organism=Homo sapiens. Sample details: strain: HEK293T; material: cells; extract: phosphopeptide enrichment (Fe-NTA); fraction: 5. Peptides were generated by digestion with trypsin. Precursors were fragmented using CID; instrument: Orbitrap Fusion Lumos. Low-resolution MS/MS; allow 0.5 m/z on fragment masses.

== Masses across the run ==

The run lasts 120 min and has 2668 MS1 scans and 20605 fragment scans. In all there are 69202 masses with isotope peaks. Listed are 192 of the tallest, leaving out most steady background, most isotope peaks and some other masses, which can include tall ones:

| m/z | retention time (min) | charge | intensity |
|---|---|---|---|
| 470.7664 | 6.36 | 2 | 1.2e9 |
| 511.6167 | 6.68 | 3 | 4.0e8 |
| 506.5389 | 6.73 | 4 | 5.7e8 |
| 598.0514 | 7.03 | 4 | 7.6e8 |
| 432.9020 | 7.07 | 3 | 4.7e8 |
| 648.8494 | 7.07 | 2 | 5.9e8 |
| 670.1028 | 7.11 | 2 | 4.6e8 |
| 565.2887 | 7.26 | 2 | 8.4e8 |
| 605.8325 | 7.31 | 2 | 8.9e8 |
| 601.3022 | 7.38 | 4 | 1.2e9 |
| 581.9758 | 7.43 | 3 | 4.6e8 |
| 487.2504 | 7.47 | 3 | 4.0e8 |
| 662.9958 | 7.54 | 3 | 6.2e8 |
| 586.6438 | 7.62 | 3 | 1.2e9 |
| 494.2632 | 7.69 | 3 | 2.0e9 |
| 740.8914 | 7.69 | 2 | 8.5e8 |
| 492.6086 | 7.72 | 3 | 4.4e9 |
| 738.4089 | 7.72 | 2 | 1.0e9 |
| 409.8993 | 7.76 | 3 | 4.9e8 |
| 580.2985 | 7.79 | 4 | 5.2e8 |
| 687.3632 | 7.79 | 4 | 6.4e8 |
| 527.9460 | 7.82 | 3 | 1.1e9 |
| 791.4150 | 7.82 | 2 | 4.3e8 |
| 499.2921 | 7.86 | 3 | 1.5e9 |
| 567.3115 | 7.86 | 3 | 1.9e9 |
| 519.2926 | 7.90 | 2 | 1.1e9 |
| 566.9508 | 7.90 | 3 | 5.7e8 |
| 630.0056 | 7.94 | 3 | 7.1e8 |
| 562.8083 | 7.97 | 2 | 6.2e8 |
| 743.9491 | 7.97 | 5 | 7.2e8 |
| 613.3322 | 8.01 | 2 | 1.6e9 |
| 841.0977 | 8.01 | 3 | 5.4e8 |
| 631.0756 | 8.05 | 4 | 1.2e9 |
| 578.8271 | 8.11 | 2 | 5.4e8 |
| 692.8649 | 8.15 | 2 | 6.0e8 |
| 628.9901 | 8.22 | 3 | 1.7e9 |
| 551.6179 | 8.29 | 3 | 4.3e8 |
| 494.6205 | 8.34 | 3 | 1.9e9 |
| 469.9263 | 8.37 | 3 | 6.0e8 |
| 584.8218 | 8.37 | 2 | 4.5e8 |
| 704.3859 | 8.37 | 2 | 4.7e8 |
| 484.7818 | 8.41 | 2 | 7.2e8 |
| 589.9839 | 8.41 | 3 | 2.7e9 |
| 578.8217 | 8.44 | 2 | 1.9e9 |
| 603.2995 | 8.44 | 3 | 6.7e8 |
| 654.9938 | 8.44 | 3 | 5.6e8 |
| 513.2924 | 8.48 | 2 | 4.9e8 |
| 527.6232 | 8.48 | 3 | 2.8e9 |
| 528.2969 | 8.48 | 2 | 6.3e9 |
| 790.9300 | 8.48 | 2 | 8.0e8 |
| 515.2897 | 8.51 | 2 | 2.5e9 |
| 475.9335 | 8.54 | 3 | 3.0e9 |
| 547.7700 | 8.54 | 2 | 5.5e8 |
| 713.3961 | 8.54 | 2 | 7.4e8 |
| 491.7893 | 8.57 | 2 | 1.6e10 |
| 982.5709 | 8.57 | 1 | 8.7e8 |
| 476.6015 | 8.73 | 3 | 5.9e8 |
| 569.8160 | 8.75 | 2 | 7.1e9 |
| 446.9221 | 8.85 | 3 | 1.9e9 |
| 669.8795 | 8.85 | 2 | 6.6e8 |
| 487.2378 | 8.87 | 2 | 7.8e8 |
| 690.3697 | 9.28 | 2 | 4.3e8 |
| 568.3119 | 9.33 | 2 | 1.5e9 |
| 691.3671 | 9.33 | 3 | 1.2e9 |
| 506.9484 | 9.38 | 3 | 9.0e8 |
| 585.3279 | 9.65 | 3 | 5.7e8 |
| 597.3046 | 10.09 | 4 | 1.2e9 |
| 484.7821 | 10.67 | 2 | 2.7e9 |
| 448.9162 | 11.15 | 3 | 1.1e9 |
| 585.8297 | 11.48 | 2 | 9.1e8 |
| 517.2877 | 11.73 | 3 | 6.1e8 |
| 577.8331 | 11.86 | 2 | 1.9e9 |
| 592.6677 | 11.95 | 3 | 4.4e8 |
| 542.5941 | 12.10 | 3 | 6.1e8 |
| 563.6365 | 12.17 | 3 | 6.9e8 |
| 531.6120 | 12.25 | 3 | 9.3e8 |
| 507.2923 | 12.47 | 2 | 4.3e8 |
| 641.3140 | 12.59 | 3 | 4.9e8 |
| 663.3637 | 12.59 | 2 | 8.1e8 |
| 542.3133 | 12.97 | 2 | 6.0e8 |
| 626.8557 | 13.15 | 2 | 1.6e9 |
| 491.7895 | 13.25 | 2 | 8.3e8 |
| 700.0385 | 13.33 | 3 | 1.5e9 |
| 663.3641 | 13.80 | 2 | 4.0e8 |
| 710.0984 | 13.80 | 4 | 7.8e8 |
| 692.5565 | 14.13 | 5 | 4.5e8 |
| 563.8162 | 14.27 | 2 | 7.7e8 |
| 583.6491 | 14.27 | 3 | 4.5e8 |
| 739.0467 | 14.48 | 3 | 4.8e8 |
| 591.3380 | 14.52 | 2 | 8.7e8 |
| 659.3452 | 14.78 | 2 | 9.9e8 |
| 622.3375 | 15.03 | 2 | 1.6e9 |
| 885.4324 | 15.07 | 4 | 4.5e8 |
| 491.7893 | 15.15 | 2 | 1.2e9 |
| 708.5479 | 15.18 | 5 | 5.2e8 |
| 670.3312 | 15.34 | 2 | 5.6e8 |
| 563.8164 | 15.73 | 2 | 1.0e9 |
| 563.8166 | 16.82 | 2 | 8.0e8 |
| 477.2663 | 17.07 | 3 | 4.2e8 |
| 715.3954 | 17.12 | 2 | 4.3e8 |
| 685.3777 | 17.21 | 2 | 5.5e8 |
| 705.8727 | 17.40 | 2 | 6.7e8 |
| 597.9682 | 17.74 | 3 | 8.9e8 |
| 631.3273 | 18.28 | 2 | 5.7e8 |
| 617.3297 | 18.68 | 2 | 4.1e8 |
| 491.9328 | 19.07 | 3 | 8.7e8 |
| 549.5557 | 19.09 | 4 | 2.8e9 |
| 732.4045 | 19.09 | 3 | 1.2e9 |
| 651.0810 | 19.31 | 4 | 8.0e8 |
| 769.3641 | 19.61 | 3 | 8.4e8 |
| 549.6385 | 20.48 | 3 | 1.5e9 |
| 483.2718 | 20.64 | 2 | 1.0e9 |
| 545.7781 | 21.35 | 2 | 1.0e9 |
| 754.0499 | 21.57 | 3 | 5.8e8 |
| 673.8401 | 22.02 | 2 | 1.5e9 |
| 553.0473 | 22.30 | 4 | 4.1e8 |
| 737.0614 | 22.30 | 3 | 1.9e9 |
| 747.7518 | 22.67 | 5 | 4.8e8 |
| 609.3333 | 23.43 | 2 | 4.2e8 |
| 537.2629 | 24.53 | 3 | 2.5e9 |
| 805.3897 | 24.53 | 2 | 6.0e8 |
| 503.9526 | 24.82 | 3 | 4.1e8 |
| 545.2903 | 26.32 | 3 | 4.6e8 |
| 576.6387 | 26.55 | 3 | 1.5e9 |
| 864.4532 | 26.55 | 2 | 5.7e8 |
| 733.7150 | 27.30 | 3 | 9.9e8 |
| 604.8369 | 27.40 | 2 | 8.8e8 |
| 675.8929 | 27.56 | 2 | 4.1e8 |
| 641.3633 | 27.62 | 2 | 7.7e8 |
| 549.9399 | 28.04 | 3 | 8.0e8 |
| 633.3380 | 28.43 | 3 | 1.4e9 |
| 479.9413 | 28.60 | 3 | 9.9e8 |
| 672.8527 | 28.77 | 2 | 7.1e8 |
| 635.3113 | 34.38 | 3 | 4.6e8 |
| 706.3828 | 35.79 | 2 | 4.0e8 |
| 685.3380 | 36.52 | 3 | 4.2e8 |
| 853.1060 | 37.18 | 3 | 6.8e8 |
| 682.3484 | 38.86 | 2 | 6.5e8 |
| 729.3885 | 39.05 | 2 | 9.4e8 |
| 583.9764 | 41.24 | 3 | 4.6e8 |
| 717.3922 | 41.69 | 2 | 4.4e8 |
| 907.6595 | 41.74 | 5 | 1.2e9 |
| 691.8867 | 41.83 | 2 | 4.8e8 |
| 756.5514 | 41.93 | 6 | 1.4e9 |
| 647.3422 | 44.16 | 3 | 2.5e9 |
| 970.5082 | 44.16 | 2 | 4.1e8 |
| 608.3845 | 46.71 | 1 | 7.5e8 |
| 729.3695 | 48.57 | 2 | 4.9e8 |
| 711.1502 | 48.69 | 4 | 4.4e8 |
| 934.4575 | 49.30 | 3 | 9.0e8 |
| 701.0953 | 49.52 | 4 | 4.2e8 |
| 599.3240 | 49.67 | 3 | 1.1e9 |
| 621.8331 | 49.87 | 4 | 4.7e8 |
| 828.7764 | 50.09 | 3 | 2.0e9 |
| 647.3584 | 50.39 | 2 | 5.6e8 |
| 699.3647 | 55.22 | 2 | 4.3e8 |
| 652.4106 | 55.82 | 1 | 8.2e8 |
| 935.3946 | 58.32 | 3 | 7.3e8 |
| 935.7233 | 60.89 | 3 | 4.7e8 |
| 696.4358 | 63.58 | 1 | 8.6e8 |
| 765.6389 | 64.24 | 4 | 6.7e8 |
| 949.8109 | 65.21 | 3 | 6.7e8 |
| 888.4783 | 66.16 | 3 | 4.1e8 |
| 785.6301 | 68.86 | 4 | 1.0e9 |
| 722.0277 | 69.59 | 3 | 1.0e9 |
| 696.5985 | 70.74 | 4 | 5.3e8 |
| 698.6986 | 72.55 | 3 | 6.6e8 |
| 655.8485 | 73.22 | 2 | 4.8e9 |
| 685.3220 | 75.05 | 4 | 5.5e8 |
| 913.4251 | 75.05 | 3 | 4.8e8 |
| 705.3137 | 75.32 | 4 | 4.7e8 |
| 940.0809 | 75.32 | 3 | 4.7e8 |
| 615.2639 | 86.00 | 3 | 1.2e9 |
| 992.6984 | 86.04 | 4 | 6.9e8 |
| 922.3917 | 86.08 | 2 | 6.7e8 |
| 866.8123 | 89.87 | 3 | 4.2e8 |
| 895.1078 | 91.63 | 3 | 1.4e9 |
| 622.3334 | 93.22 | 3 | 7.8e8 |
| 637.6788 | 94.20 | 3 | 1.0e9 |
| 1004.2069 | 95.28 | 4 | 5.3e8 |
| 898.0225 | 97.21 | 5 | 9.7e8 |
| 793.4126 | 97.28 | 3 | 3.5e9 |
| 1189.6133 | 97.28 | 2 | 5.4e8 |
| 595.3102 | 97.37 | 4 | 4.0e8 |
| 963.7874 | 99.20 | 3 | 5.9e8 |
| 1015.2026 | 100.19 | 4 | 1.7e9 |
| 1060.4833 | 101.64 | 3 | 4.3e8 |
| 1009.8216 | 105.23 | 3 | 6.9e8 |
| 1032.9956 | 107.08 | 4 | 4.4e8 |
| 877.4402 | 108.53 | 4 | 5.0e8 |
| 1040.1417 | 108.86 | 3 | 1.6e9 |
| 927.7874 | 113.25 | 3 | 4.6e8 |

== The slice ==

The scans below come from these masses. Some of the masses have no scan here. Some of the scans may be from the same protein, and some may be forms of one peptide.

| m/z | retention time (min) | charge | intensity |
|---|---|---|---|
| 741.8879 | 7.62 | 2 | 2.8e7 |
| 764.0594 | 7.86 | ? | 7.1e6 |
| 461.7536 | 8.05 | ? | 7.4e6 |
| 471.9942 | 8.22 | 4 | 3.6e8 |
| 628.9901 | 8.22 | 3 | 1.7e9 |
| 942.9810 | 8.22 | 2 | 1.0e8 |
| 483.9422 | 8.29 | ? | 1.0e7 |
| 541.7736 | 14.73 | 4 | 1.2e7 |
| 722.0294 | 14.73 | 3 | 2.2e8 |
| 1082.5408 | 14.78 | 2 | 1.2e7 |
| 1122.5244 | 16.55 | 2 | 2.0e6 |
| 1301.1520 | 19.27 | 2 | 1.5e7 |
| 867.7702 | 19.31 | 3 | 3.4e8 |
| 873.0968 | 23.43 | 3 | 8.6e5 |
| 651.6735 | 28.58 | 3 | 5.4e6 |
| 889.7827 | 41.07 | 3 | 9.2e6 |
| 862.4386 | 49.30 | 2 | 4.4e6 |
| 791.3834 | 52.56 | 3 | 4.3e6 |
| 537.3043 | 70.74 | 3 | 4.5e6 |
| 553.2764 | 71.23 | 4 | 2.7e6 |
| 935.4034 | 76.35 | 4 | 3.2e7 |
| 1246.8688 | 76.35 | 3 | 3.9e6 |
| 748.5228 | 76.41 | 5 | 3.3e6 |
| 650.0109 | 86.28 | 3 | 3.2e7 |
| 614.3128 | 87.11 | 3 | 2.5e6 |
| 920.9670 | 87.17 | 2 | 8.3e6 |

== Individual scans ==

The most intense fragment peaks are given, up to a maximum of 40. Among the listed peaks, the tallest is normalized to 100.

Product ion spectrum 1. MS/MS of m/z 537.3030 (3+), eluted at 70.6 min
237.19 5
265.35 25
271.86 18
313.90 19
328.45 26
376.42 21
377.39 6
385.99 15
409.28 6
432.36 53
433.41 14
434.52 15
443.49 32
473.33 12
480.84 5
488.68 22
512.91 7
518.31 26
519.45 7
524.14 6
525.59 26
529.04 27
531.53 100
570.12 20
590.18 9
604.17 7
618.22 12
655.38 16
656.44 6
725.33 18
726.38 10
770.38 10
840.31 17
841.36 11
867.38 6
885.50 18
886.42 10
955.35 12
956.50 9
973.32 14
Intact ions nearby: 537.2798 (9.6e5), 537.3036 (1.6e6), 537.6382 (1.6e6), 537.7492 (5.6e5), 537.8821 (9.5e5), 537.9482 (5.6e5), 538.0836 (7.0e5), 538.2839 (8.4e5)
Ion assignments: 376.42 = y1 +K(tmt), 473.33 = y2 +P, 237.19 = y2^2+, 271.86 = y3^2+ +S(-h2o), 655.38 = y4 +L, 328.45 = y4^2+, 770.38 = y5 +D, 385.99 = y5^2+, 885.50 = y6 +D, 443.49 = y6^2+, 590.18 = y9^2+ +PPV, 432.36 = b2 +(tmt)-MA, 265.35 = b3^2+ +P, 725.33 = b5 +PV, 840.31 = b6 +D, 955.35 = b7 +D, 618.22 = b10^2+ +LS(-h2o)P, 524.14 = y3-H2O, 867.38 = y6-H2O, 531.53 = prec-H2O^3+, 377.39 = y1 isotope, 433.41 = b2 isotope, 656.44 = y4 isotope, 726.38 = b5 isotope, 841.36 = b6 isotope, 886.42 = y6 isotope, 956.50 = b7 isotope
Sequence: (tmt)-MAPPVDDLS(-h2o)PK(tmt)
Certainty: 0.90

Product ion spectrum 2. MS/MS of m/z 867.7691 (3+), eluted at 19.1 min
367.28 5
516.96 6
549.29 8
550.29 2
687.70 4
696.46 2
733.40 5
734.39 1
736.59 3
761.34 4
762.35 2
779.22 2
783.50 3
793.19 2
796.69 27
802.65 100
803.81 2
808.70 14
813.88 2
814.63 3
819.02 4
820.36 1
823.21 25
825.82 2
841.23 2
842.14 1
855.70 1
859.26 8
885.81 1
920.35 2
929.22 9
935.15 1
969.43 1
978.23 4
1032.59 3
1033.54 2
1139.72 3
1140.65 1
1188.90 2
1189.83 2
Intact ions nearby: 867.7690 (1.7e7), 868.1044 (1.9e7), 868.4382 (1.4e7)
Ion assignments: 733.40 = y2 +K(tmt)K(tmt), 367.28 = y2^2+, 1032.59 = y5 +PSD, 516.96 = y5^2+, 978.23 = y11^2+, 859.26 = b5, 823.21 = y9-H3PO4^2+, 549.29 = b3-H3PO4, 761.34 = b5-H3PO4, 841.23 = b5-H2O, 736.59 = b9-H3PO4^2+, 929.22 = y11-H3PO4^2+ or y10^2+, 550.29 = b3-H3PO4 isotope, 734.39 = y2 isotope, 762.35 = b5-H3PO4 isotope, 842.14 = b5-H2O isotope, 1033.54 = y5 isotope
Sequence: (tmt)-SYS(ph)PDGK(tmt)ES(ph)PSDK(tmt)K(tmt)
Certainty: 0.75
Alternative assignments: (tmt)-S(ph)YSPDGK(tmt)ES(ph)PSDK(tmt)K(tmt) [0.15]
These differ only in where the modification sits.

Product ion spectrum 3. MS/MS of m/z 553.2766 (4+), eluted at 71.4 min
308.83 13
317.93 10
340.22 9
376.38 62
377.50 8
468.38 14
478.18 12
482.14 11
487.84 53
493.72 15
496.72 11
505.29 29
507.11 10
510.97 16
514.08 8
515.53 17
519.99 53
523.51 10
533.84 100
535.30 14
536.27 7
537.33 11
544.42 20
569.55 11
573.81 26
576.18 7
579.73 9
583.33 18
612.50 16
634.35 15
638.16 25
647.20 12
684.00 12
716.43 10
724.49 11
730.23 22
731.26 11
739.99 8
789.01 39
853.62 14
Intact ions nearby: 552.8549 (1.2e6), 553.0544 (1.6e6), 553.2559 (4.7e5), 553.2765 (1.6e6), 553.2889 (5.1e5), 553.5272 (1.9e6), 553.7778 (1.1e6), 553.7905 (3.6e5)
Ion assignments: nothing assigned
Sequence: no peptide assigned

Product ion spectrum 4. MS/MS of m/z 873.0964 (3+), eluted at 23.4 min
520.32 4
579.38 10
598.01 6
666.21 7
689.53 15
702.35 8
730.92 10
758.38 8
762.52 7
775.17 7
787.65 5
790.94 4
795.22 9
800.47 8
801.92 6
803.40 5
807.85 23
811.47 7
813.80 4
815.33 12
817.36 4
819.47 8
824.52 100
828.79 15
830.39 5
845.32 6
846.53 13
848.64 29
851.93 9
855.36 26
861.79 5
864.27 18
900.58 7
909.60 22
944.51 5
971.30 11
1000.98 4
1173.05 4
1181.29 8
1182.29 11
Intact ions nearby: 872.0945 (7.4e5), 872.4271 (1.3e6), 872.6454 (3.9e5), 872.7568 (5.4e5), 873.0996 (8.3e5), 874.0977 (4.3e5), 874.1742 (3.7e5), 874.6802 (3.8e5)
Ion assignments: 520.32 = y3 +SGK(tmt), 800.47 = y5 +S(ph)I, 598.01 = b6^2+, 730.92 = b8^2+ +HE, 795.22 = b9^2+ +Q, 851.93 = b10^2+ +N, 909.60 = b11^2+ +D, 702.35 = y5-H3PO4, 817.36 = y6-H3PO4, 971.30 = y13-H3PO4^2+, 900.58 = b11-H2O^2+, 1000.98 = b13-H3PO4^2+, 579.38 = b3 or y8^2+
Sequence: (tmt)-FSDK(tmt)EEHEQNDS(ph)ISGK(tmt)
Certainty: 0.70
Alternative assignments: (tmt)-FSDK(tmt)EEHEQNDSIS(ph)GK(tmt) [0.30]
These differ only in where the modification sits.

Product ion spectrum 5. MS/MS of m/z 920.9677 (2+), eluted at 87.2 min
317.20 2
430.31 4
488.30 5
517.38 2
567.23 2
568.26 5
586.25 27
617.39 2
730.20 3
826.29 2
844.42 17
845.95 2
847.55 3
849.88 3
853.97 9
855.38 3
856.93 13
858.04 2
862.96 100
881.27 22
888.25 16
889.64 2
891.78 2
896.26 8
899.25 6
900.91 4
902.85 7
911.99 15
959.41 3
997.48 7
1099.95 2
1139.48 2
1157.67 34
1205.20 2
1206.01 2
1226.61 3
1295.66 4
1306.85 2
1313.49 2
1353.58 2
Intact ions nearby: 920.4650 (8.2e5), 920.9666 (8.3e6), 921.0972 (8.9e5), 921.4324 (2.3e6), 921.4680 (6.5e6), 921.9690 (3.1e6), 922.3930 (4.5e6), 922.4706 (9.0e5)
Ion assignments: 488.30 = y4, 617.39 = y5 +E, 730.20 = y6 +L, 844.42 = y7 +N, 959.41 = y8 +D, 1157.67 = y10 +PT, 317.20 = b1 +(tmt)-S, 430.31 = b2 +L, 517.38 = b3 +S, 997.48 = b7, 1353.58 = b10 +NLE, 1139.48 = y10-H2O, 1226.61 = y11-H3PO4, 1313.49 = y12-H3PO4, 586.25 = b4-H3PO4, 899.25 = b7-H3PO4, 911.99 = prec-H2O^2+
Sequence: (tmt)-SLSS(ph)PTDNLELSLR
Certainty: 0.98

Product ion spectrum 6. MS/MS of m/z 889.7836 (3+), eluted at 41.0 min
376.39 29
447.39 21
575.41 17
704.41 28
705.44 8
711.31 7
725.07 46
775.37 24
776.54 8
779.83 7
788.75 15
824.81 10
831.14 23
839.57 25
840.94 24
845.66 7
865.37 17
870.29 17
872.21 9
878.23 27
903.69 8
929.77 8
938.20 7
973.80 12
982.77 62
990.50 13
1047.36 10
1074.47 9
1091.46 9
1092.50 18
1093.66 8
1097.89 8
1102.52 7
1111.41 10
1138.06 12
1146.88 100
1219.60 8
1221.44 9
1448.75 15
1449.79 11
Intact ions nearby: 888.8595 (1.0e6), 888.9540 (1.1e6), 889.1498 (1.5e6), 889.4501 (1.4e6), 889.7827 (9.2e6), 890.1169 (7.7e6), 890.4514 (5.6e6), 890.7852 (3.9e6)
Ion assignments: 376.39 = y1 +K(tmt), 447.39 = y2 +A, 575.41 = y3 +Q, 704.41 = y4 +E, 775.37 = y5 +A, 903.69 = y6 +Q, 990.50 = y7 +S, 1091.46 = y8 +T, 1219.60 = y9 +Q, 929.77 = y15^2+, 1092.50 = b8, 1221.44 = b9 +E, 1448.75 = b11 +NI, 725.07 = b11^2+, 839.57 = b13^2+ +QT, 982.77 = b16^2+ +SQA, 1047.36 = b17^2+ +E, 1111.41 = b18^2+ +Q, 1146.88 = b19^2+ +A, 711.31 = b5-H3PO4, 938.20 = b15-H2O^2+, 1097.89 = b19-H3PO4^2+, 788.75 = y12^2+ or b12^2+, 1074.47 = b8-H2O or y8-NH3, 705.44 = y4 isotope, 776.54 = y5 isotope, 1093.66 = b8 isotope, 1449.79 = b11 isotope
Sequence: (tmt)-VAQNS(ph)PSVENIQTSQAEQAK(tmt)
Certainty: 0.95

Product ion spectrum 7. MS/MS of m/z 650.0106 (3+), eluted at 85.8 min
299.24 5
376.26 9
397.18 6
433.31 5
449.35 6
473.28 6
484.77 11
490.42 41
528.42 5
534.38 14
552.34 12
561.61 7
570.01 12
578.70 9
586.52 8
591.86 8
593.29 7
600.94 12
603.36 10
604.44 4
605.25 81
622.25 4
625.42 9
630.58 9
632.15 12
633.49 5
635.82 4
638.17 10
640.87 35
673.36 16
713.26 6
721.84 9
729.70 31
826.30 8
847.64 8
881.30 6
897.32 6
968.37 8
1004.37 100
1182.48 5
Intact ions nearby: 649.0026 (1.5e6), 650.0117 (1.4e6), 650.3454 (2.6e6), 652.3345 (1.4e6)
Ion assignments: 376.26 = y1 +K(tmt), 490.42 = y2 +N, 603.36 = y3 +I, 729.70 = b12^2+, 473.28 = y2-NH3, 713.26 = b5-H2O, 673.36 = b11^2+ or y4-NH3, 604.44 = y3 isotope
Sequence: (tmt)-DAMPSDANLNSINK(tmt)
Certainty: 0.25
Alternative assignments: (tmt)-NAST(ph)VVVSDK(tmt)YNL [0.10]; (tmt)-NAS(ph)TVVVSDK(tmt)YNL [0.10]; (tmt)-NASTVVVS(ph)DK(tmt)YNL [0.10]

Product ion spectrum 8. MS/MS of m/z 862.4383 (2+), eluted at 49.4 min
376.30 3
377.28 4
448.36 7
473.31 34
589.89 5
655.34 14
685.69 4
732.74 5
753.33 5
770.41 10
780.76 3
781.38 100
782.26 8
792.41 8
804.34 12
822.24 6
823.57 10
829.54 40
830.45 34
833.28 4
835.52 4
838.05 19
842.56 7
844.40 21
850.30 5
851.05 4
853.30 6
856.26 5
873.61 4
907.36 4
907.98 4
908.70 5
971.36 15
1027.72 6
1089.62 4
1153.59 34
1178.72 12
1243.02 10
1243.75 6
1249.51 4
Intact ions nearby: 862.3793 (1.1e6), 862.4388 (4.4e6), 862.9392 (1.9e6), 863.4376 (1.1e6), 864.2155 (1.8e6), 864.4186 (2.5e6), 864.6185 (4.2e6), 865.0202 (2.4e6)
Ion assignments: 376.30 = y1 +K(tmt), 473.31 = y2 +P, 753.33 = y4 +LS(ph), 377.28 = b1 +(tmt)-M(ox), 448.36 = b2 +A, 856.26 = b6, 971.36 = b7 +D, 655.34 = y4-H3PO4, 770.41 = y5-H3PO4, 850.30 = y5-H2O, 1178.72 = y9-H3PO4, 589.89 = y9-H3PO4^2+, 1249.51 = y10-H3PO4, 1153.59 = b9-H3PO4, 853.30 = prec-H2O^2+
Sequence: (tmt)-M(ox)APPVDDLS(ph)PK(tmt)
Certainty: 0.99

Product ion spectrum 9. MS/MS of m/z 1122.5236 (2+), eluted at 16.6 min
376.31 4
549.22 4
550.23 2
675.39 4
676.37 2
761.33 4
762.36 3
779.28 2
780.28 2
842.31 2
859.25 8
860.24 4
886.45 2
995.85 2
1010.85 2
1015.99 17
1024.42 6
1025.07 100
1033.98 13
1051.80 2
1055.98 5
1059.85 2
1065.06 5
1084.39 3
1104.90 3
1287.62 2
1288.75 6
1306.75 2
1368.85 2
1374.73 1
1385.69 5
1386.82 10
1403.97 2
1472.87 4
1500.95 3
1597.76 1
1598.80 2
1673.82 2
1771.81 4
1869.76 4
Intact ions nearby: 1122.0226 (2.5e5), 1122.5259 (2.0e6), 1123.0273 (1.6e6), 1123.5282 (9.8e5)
Ion assignments: 376.31 = y1 +K(tmt), 675.39 = y4 +PSD, 1597.76 = y10, 859.25 = b5, 1287.62 = y8-H3PO4, 549.22 = b3-H3PO4, 761.33 = b5-H3PO4, 676.37 = y4 isotope, 860.24 = b5 isotope
Sequence: (tmt)-SYS(ph)PDGK(tmt)ES(ph)PSDK(tmt)
Certainty: 0.65
Alternative assignments: (tmt)-S(ph)YSPDGK(tmt)ES(ph)PSDK(tmt) [0.20]
These differ only in where the modification sits.

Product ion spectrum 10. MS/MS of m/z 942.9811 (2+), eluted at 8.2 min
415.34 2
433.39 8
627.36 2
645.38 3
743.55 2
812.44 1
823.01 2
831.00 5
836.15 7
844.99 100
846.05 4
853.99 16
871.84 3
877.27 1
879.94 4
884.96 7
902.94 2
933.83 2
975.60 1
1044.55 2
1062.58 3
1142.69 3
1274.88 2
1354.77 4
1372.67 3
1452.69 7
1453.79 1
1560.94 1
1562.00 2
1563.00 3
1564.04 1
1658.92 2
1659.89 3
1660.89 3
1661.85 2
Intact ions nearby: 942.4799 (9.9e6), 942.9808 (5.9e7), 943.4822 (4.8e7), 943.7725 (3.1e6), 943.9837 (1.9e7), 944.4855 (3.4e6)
Ion assignments: 433.39 = y2 +GK(tmt), 645.38 = y4 +PD, 743.55 = b2 +(tmt)-K(tmt)R, 1452.69 = b7, 415.34 = y2-H2O, 627.36 = y4-H2O, 1044.55 = y7-H3PO4, 975.60 = b4-H3PO4, 1142.69 = b5-H3PO4, 1354.77 = b7-H3PO4, 1453.79 = b7 isotope
Sequence: (tmt)-K(tmt)RS(ph)YS(ph)PDGK(tmt)
Certainty: 0.85

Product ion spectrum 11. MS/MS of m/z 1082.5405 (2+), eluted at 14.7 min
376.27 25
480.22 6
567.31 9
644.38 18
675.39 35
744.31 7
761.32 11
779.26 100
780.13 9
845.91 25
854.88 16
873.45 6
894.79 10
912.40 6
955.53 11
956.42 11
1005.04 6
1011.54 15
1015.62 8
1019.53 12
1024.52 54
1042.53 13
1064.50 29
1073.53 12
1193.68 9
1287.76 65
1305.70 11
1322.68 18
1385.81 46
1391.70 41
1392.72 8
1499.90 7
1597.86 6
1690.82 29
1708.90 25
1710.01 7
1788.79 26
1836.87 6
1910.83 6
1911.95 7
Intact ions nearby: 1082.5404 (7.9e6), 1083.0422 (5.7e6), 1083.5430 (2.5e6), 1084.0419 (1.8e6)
Ion assignments: 376.27 = y1 +K(tmt), 675.39 = y4 +PSD, 1385.81 = y8, 1597.86 = y10 +PD, 480.22 = b2 +(tmt)-SY, 567.31 = b3 +S, 779.26 = b5 +PD, 1193.68 = b7 +GK(tmt), 1322.68 = b8 +E, 1788.79 = b12, 744.31 = y5-H3PO4, 873.45 = y6-H3PO4, 1287.76 = y8-H3PO4, 644.38 = y8-H3PO4^2+, 1499.90 = y10-H3PO4, 761.32 = b5-H2O, 1305.70 = b8-NH3, 1391.70 = b9-H3PO4, 1690.82 = b12-H3PO4, 845.91 = b12-H3PO4^2+, 1073.53 = prec-H2O^2+, 780.13 = b5 isotope, 1392.72 = b9-H3PO4 isotope
Sequence: (tmt)-SYSPDGK(tmt)ES(ph)PSDK(tmt)
Certainty: 0.98

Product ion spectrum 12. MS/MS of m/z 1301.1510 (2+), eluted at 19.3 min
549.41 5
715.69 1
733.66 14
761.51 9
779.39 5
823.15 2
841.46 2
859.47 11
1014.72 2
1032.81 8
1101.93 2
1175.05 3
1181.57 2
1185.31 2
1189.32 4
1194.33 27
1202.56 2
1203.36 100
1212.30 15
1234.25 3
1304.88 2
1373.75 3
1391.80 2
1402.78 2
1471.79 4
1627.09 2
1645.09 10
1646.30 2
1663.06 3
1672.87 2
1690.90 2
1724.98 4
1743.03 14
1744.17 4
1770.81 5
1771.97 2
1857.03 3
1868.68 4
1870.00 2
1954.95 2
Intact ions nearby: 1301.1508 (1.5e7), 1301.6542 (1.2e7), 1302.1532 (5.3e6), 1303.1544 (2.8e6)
Ion assignments: 733.66 = y2 +K(tmt)K(tmt), 1032.81 = y5 +PSD, 1743.03 = y9, 1954.95 = y11 +PD, 859.47 = b5, 1402.78 = b8 +GK(tmt)E, 1868.68 = b12, 715.69 = y2-H2O, 1014.72 = y5-H2O, 1101.93 = y6-H3PO4, 1181.57 = y6-H2O, 1645.09 = y9-H3PO4, 1724.98 = y9-H2O, 1857.03 = y11-H3PO4, 549.41 = b3-H3PO4, 761.51 = b5-H3PO4, 841.46 = b5-H2O, 1304.88 = b8-H3PO4, 1471.79 = b9-H3PO4, 1770.81 = b12-H3PO4, 1744.17 = y9 isotope, 1771.97 = b12-H3PO4 isotope
Sequence: (tmt)-SYS(ph)PDGK(tmt)ES(ph)PSDK(tmt)K(tmt)
Certainty: 0.70
Alternative assignments: (tmt)-S(ph)YSPDGK(tmt)ES(ph)PSDK(tmt)K(tmt) [0.10]; (tmt)-SYS(ph)PDGK(tmt)ESPS(ph)DK(tmt)K(tmt) [0.05]
These differ only in where the modification sits.

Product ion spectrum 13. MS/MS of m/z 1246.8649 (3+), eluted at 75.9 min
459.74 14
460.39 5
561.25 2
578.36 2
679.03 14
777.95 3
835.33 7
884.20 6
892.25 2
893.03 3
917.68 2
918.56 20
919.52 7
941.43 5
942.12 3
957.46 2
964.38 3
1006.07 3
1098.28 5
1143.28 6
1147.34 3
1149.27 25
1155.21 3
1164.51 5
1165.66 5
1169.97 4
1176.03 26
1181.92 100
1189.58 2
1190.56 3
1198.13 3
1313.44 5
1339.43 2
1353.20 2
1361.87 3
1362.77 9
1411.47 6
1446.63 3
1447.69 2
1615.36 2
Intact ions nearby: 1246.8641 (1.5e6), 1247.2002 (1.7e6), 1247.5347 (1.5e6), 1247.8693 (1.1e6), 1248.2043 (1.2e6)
Ion assignments: 578.36 = y3 +TTK(tmt), 835.33 = y5 +EQ, 964.38 = y6 +E, 1164.51 = y8 +AE, 1446.63 = y10 +S(ph)D, 1362.77 = y20^2+, 918.56 = b4, 459.74 = b4^2+, 679.03 = b8^2+, 941.43 = b12^2+, 1006.07 = b13^2+ +E, 1313.44 = y20-H3PO4^2+, 1361.87 = y21-H3PO4^2+, 1098.28 = b15-H3PO4^2+, 1181.92 = b16-H3PO4^2+, 919.52 = b4 isotope, 1165.66 = y8 isotope, 1447.69 = y10 isotope
Sequence: (tmt)-ALFK(tmt)PPEDS(ph)QDDES(ph)DS(ph)DAEEEQTTK(tmt)
Certainty: 0.90

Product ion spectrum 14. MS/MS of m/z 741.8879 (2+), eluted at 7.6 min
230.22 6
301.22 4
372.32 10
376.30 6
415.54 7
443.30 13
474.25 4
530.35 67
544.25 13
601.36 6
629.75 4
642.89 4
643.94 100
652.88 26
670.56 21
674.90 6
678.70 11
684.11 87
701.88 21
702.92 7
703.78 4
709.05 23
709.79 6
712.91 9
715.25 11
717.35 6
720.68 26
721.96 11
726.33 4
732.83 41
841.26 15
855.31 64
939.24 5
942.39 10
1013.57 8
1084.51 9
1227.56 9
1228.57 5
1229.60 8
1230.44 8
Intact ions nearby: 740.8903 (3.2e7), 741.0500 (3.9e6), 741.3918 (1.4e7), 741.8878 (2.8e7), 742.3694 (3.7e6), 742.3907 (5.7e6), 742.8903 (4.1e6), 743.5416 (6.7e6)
Ion assignments: 376.30 = y1 +K(tmt), 530.35 = y3 +PG, 301.22 = b1 +(tmt)-A, 372.32 = b2 +A, 443.30 = b3 +A, 544.25 = b4 +T, 601.36 = b5 +G, 715.25 = b6 +N, 670.56 = y5-H3PO4, 841.26 = y7-H3PO4, 942.39 = y8-H3PO4, 1013.57 = y9-H3PO4, 1084.51 = y10-H3PO4, 855.31 = b8-H3PO4, 732.83 = prec-H2O^2+
Sequence: (tmt)-AAATGNAS(ph)PGK(tmt)
Certainty: 0.99

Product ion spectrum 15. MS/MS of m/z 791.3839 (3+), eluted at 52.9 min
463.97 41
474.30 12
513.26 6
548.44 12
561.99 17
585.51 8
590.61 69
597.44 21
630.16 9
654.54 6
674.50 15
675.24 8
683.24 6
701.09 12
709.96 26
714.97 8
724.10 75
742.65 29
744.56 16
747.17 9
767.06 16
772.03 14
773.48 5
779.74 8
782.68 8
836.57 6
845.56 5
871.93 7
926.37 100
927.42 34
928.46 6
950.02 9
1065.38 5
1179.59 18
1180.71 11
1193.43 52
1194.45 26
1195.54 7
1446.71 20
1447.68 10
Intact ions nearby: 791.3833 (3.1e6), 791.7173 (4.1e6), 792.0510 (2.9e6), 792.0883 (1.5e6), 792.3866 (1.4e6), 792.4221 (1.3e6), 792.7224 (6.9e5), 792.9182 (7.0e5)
Ion assignments: 474.30 = y6, 630.16 = y8 +GV, 701.09 = y9 +A, 926.37 = y12 +PGA, 463.97 = y12^2+, 513.26 = y13^2+ +V, 1179.59 = y15 +PG, 590.61 = y15^2+, 654.54 = y17^2+ +GA, 845.56 = y21^2+, 1065.38 = b8, 1193.43 = b10 +GA, 674.50 = b12^2+ +PG, 1446.71 = b13 +V, 724.10 = b13^2+, 871.93 = b17^2+, 950.02 = b19^2+ +GV, 675.24 = b13-H3PO4^2+, 714.97 = b13-H2O^2+, 772.03 = b14^2+ or y10, 927.42 = y12 isotope, 1180.71 = y15 isotope, 1194.45 = b10 isotope, 1447.68 = b13 isotope
Sequence: (tmt)-QSGT(ph)PPGMGAPGVPGAAGVGGAGGR
Certainty: 0.65
Alternative assignments: (tmt)-QS(ph)GTPPGMGAPGVPGAAGVGGAGGR [0.25]
These differ only in where the modification sits.

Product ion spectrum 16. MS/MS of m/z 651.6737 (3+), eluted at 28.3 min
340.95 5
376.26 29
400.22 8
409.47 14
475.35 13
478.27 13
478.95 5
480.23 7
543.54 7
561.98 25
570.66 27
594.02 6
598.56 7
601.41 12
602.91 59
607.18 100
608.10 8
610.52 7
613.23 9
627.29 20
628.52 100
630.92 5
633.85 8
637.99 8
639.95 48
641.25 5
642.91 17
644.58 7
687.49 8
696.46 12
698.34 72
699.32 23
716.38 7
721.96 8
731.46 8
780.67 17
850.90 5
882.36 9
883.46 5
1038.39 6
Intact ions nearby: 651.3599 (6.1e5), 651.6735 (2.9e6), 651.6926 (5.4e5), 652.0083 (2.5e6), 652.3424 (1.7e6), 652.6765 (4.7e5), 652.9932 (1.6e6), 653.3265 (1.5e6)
Ion assignments: 376.26 = y1 +K(tmt), 475.35 = y2 +V, 409.47 = y6^2+, 628.52 = y10^2+, 698.34 = b6, 882.36 = b8 +PS, 696.46 = b13^2+, 570.66 = y9-H2O^2+, 1038.39 = b10-H3PO4, 687.49 = b13-H2O^2+, 699.32 = b6 isotope, 883.46 = b8 isotope
Sequence: (tmt)-GGPASVPSSS(ph)PGTSVK(tmt)
Certainty: 0.70
Alternative assignments: (tmt)-GGPASVPSS(ph)SPGTSVK(tmt) [0.15]
These differ only in where the modification sits.

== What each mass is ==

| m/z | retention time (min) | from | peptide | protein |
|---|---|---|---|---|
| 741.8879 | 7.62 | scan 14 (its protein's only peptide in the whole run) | (tmt)-AAATGNAS(ph)PGK(tmt) | KDM1B (rests on one peptide) |
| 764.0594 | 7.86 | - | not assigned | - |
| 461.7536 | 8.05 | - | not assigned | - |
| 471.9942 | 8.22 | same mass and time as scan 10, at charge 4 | (tmt)-K(tmt)RS(ph)YS(ph)PDGK(tmt) | MATR3 |
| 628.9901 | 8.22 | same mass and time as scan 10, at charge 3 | (tmt)-K(tmt)RS(ph)YS(ph)PDGK(tmt) | MATR3 |
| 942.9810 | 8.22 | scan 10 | (tmt)-K(tmt)RS(ph)YS(ph)PDGK(tmt) | MATR3 |
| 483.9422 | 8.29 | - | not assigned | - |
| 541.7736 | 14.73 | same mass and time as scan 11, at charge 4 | (tmt)-SYSPDGK(tmt)ES(ph)PSDK(tmt) | MATR3 |
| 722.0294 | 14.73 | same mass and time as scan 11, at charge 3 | (tmt)-SYSPDGK(tmt)ES(ph)PSDK(tmt) | MATR3 |
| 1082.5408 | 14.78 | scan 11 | (tmt)-SYSPDGK(tmt)ES(ph)PSDK(tmt) | MATR3 |
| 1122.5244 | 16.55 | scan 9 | (tmt)-SYS(ph)PDGK(tmt)ES(ph)PSDK(tmt) (site uncertain) | MATR3 |
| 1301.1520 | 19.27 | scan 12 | (tmt)-SYS(ph)PDGK(tmt)ES(ph)PSDK(tmt)K(tmt) (site uncertain) | MATR3 |
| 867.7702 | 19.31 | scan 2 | (tmt)-SYS(ph)PDGK(tmt)ES(ph)PSDK(tmt)K(tmt) (site uncertain) | MATR3 |
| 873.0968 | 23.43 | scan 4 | (tmt)-FSDK(tmt)EEHEQNDS(ph)ISGK(tmt) (site uncertain) | PHF3 |
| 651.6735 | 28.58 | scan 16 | (tmt)-GGPASVPSSS(ph)PGTSVK(tmt) (site uncertain) | DYNC1LI2 |
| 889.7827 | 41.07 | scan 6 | (tmt)-VAQNS(ph)PSVENIQTSQAEQAK(tmt) | PHF3 |
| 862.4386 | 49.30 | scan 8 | (tmt)-M(ox)APPVDDLS(ph)PK(tmt) | PHF3 |
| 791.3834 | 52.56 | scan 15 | (tmt)-QSGT(ph)PPGMGAPGVPGAAGVGGAGGR (site uncertain) | RELCH |
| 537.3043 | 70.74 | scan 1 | (tmt)-MAPPVDDLS(-h2o)PK(tmt) | PHF3 |
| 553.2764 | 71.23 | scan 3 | not assigned | - |
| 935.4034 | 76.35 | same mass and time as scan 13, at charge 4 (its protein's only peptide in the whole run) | (tmt)-ALFK(tmt)PPEDS(ph)QDDES(ph)DS(ph)DAEEEQTTK(tmt) | THOC5 (rests on one peptide) |
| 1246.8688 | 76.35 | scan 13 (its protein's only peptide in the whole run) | (tmt)-ALFK(tmt)PPEDS(ph)QDDES(ph)DS(ph)DAEEEQTTK(tmt) | THOC5 (rests on one peptide) |
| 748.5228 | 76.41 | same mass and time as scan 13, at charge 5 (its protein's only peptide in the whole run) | (tmt)-ALFK(tmt)PPEDS(ph)QDDES(ph)DS(ph)DAEEEQTTK(tmt) | THOC5 (rests on one peptide) |
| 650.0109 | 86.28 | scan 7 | (tmt)-DAMPSDANLNSINK(tmt) (only a guess) | - |
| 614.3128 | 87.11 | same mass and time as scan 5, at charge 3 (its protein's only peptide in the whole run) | (tmt)-SLSS(ph)PTDNLELSLR | GIT1 (rests on one peptide) |
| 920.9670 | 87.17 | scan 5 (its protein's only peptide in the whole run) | (tmt)-SLSS(ph)PTDNLELSLR | GIT1 (rests on one peptide) |

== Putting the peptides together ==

- Scans 1, 4, 6 and 8: 3 peptides of PHD finger protein 3 (PHF3, Q92576). These scans cover residues 288-303, 1125-1135 and 1718-1737 of its 2039 residues.
- Scans 2, 9, 10, 11 and 12: 3 peptides of Matrin-3 (MATR3, P43243). These scans cover residues 594-609 of its 847 residues.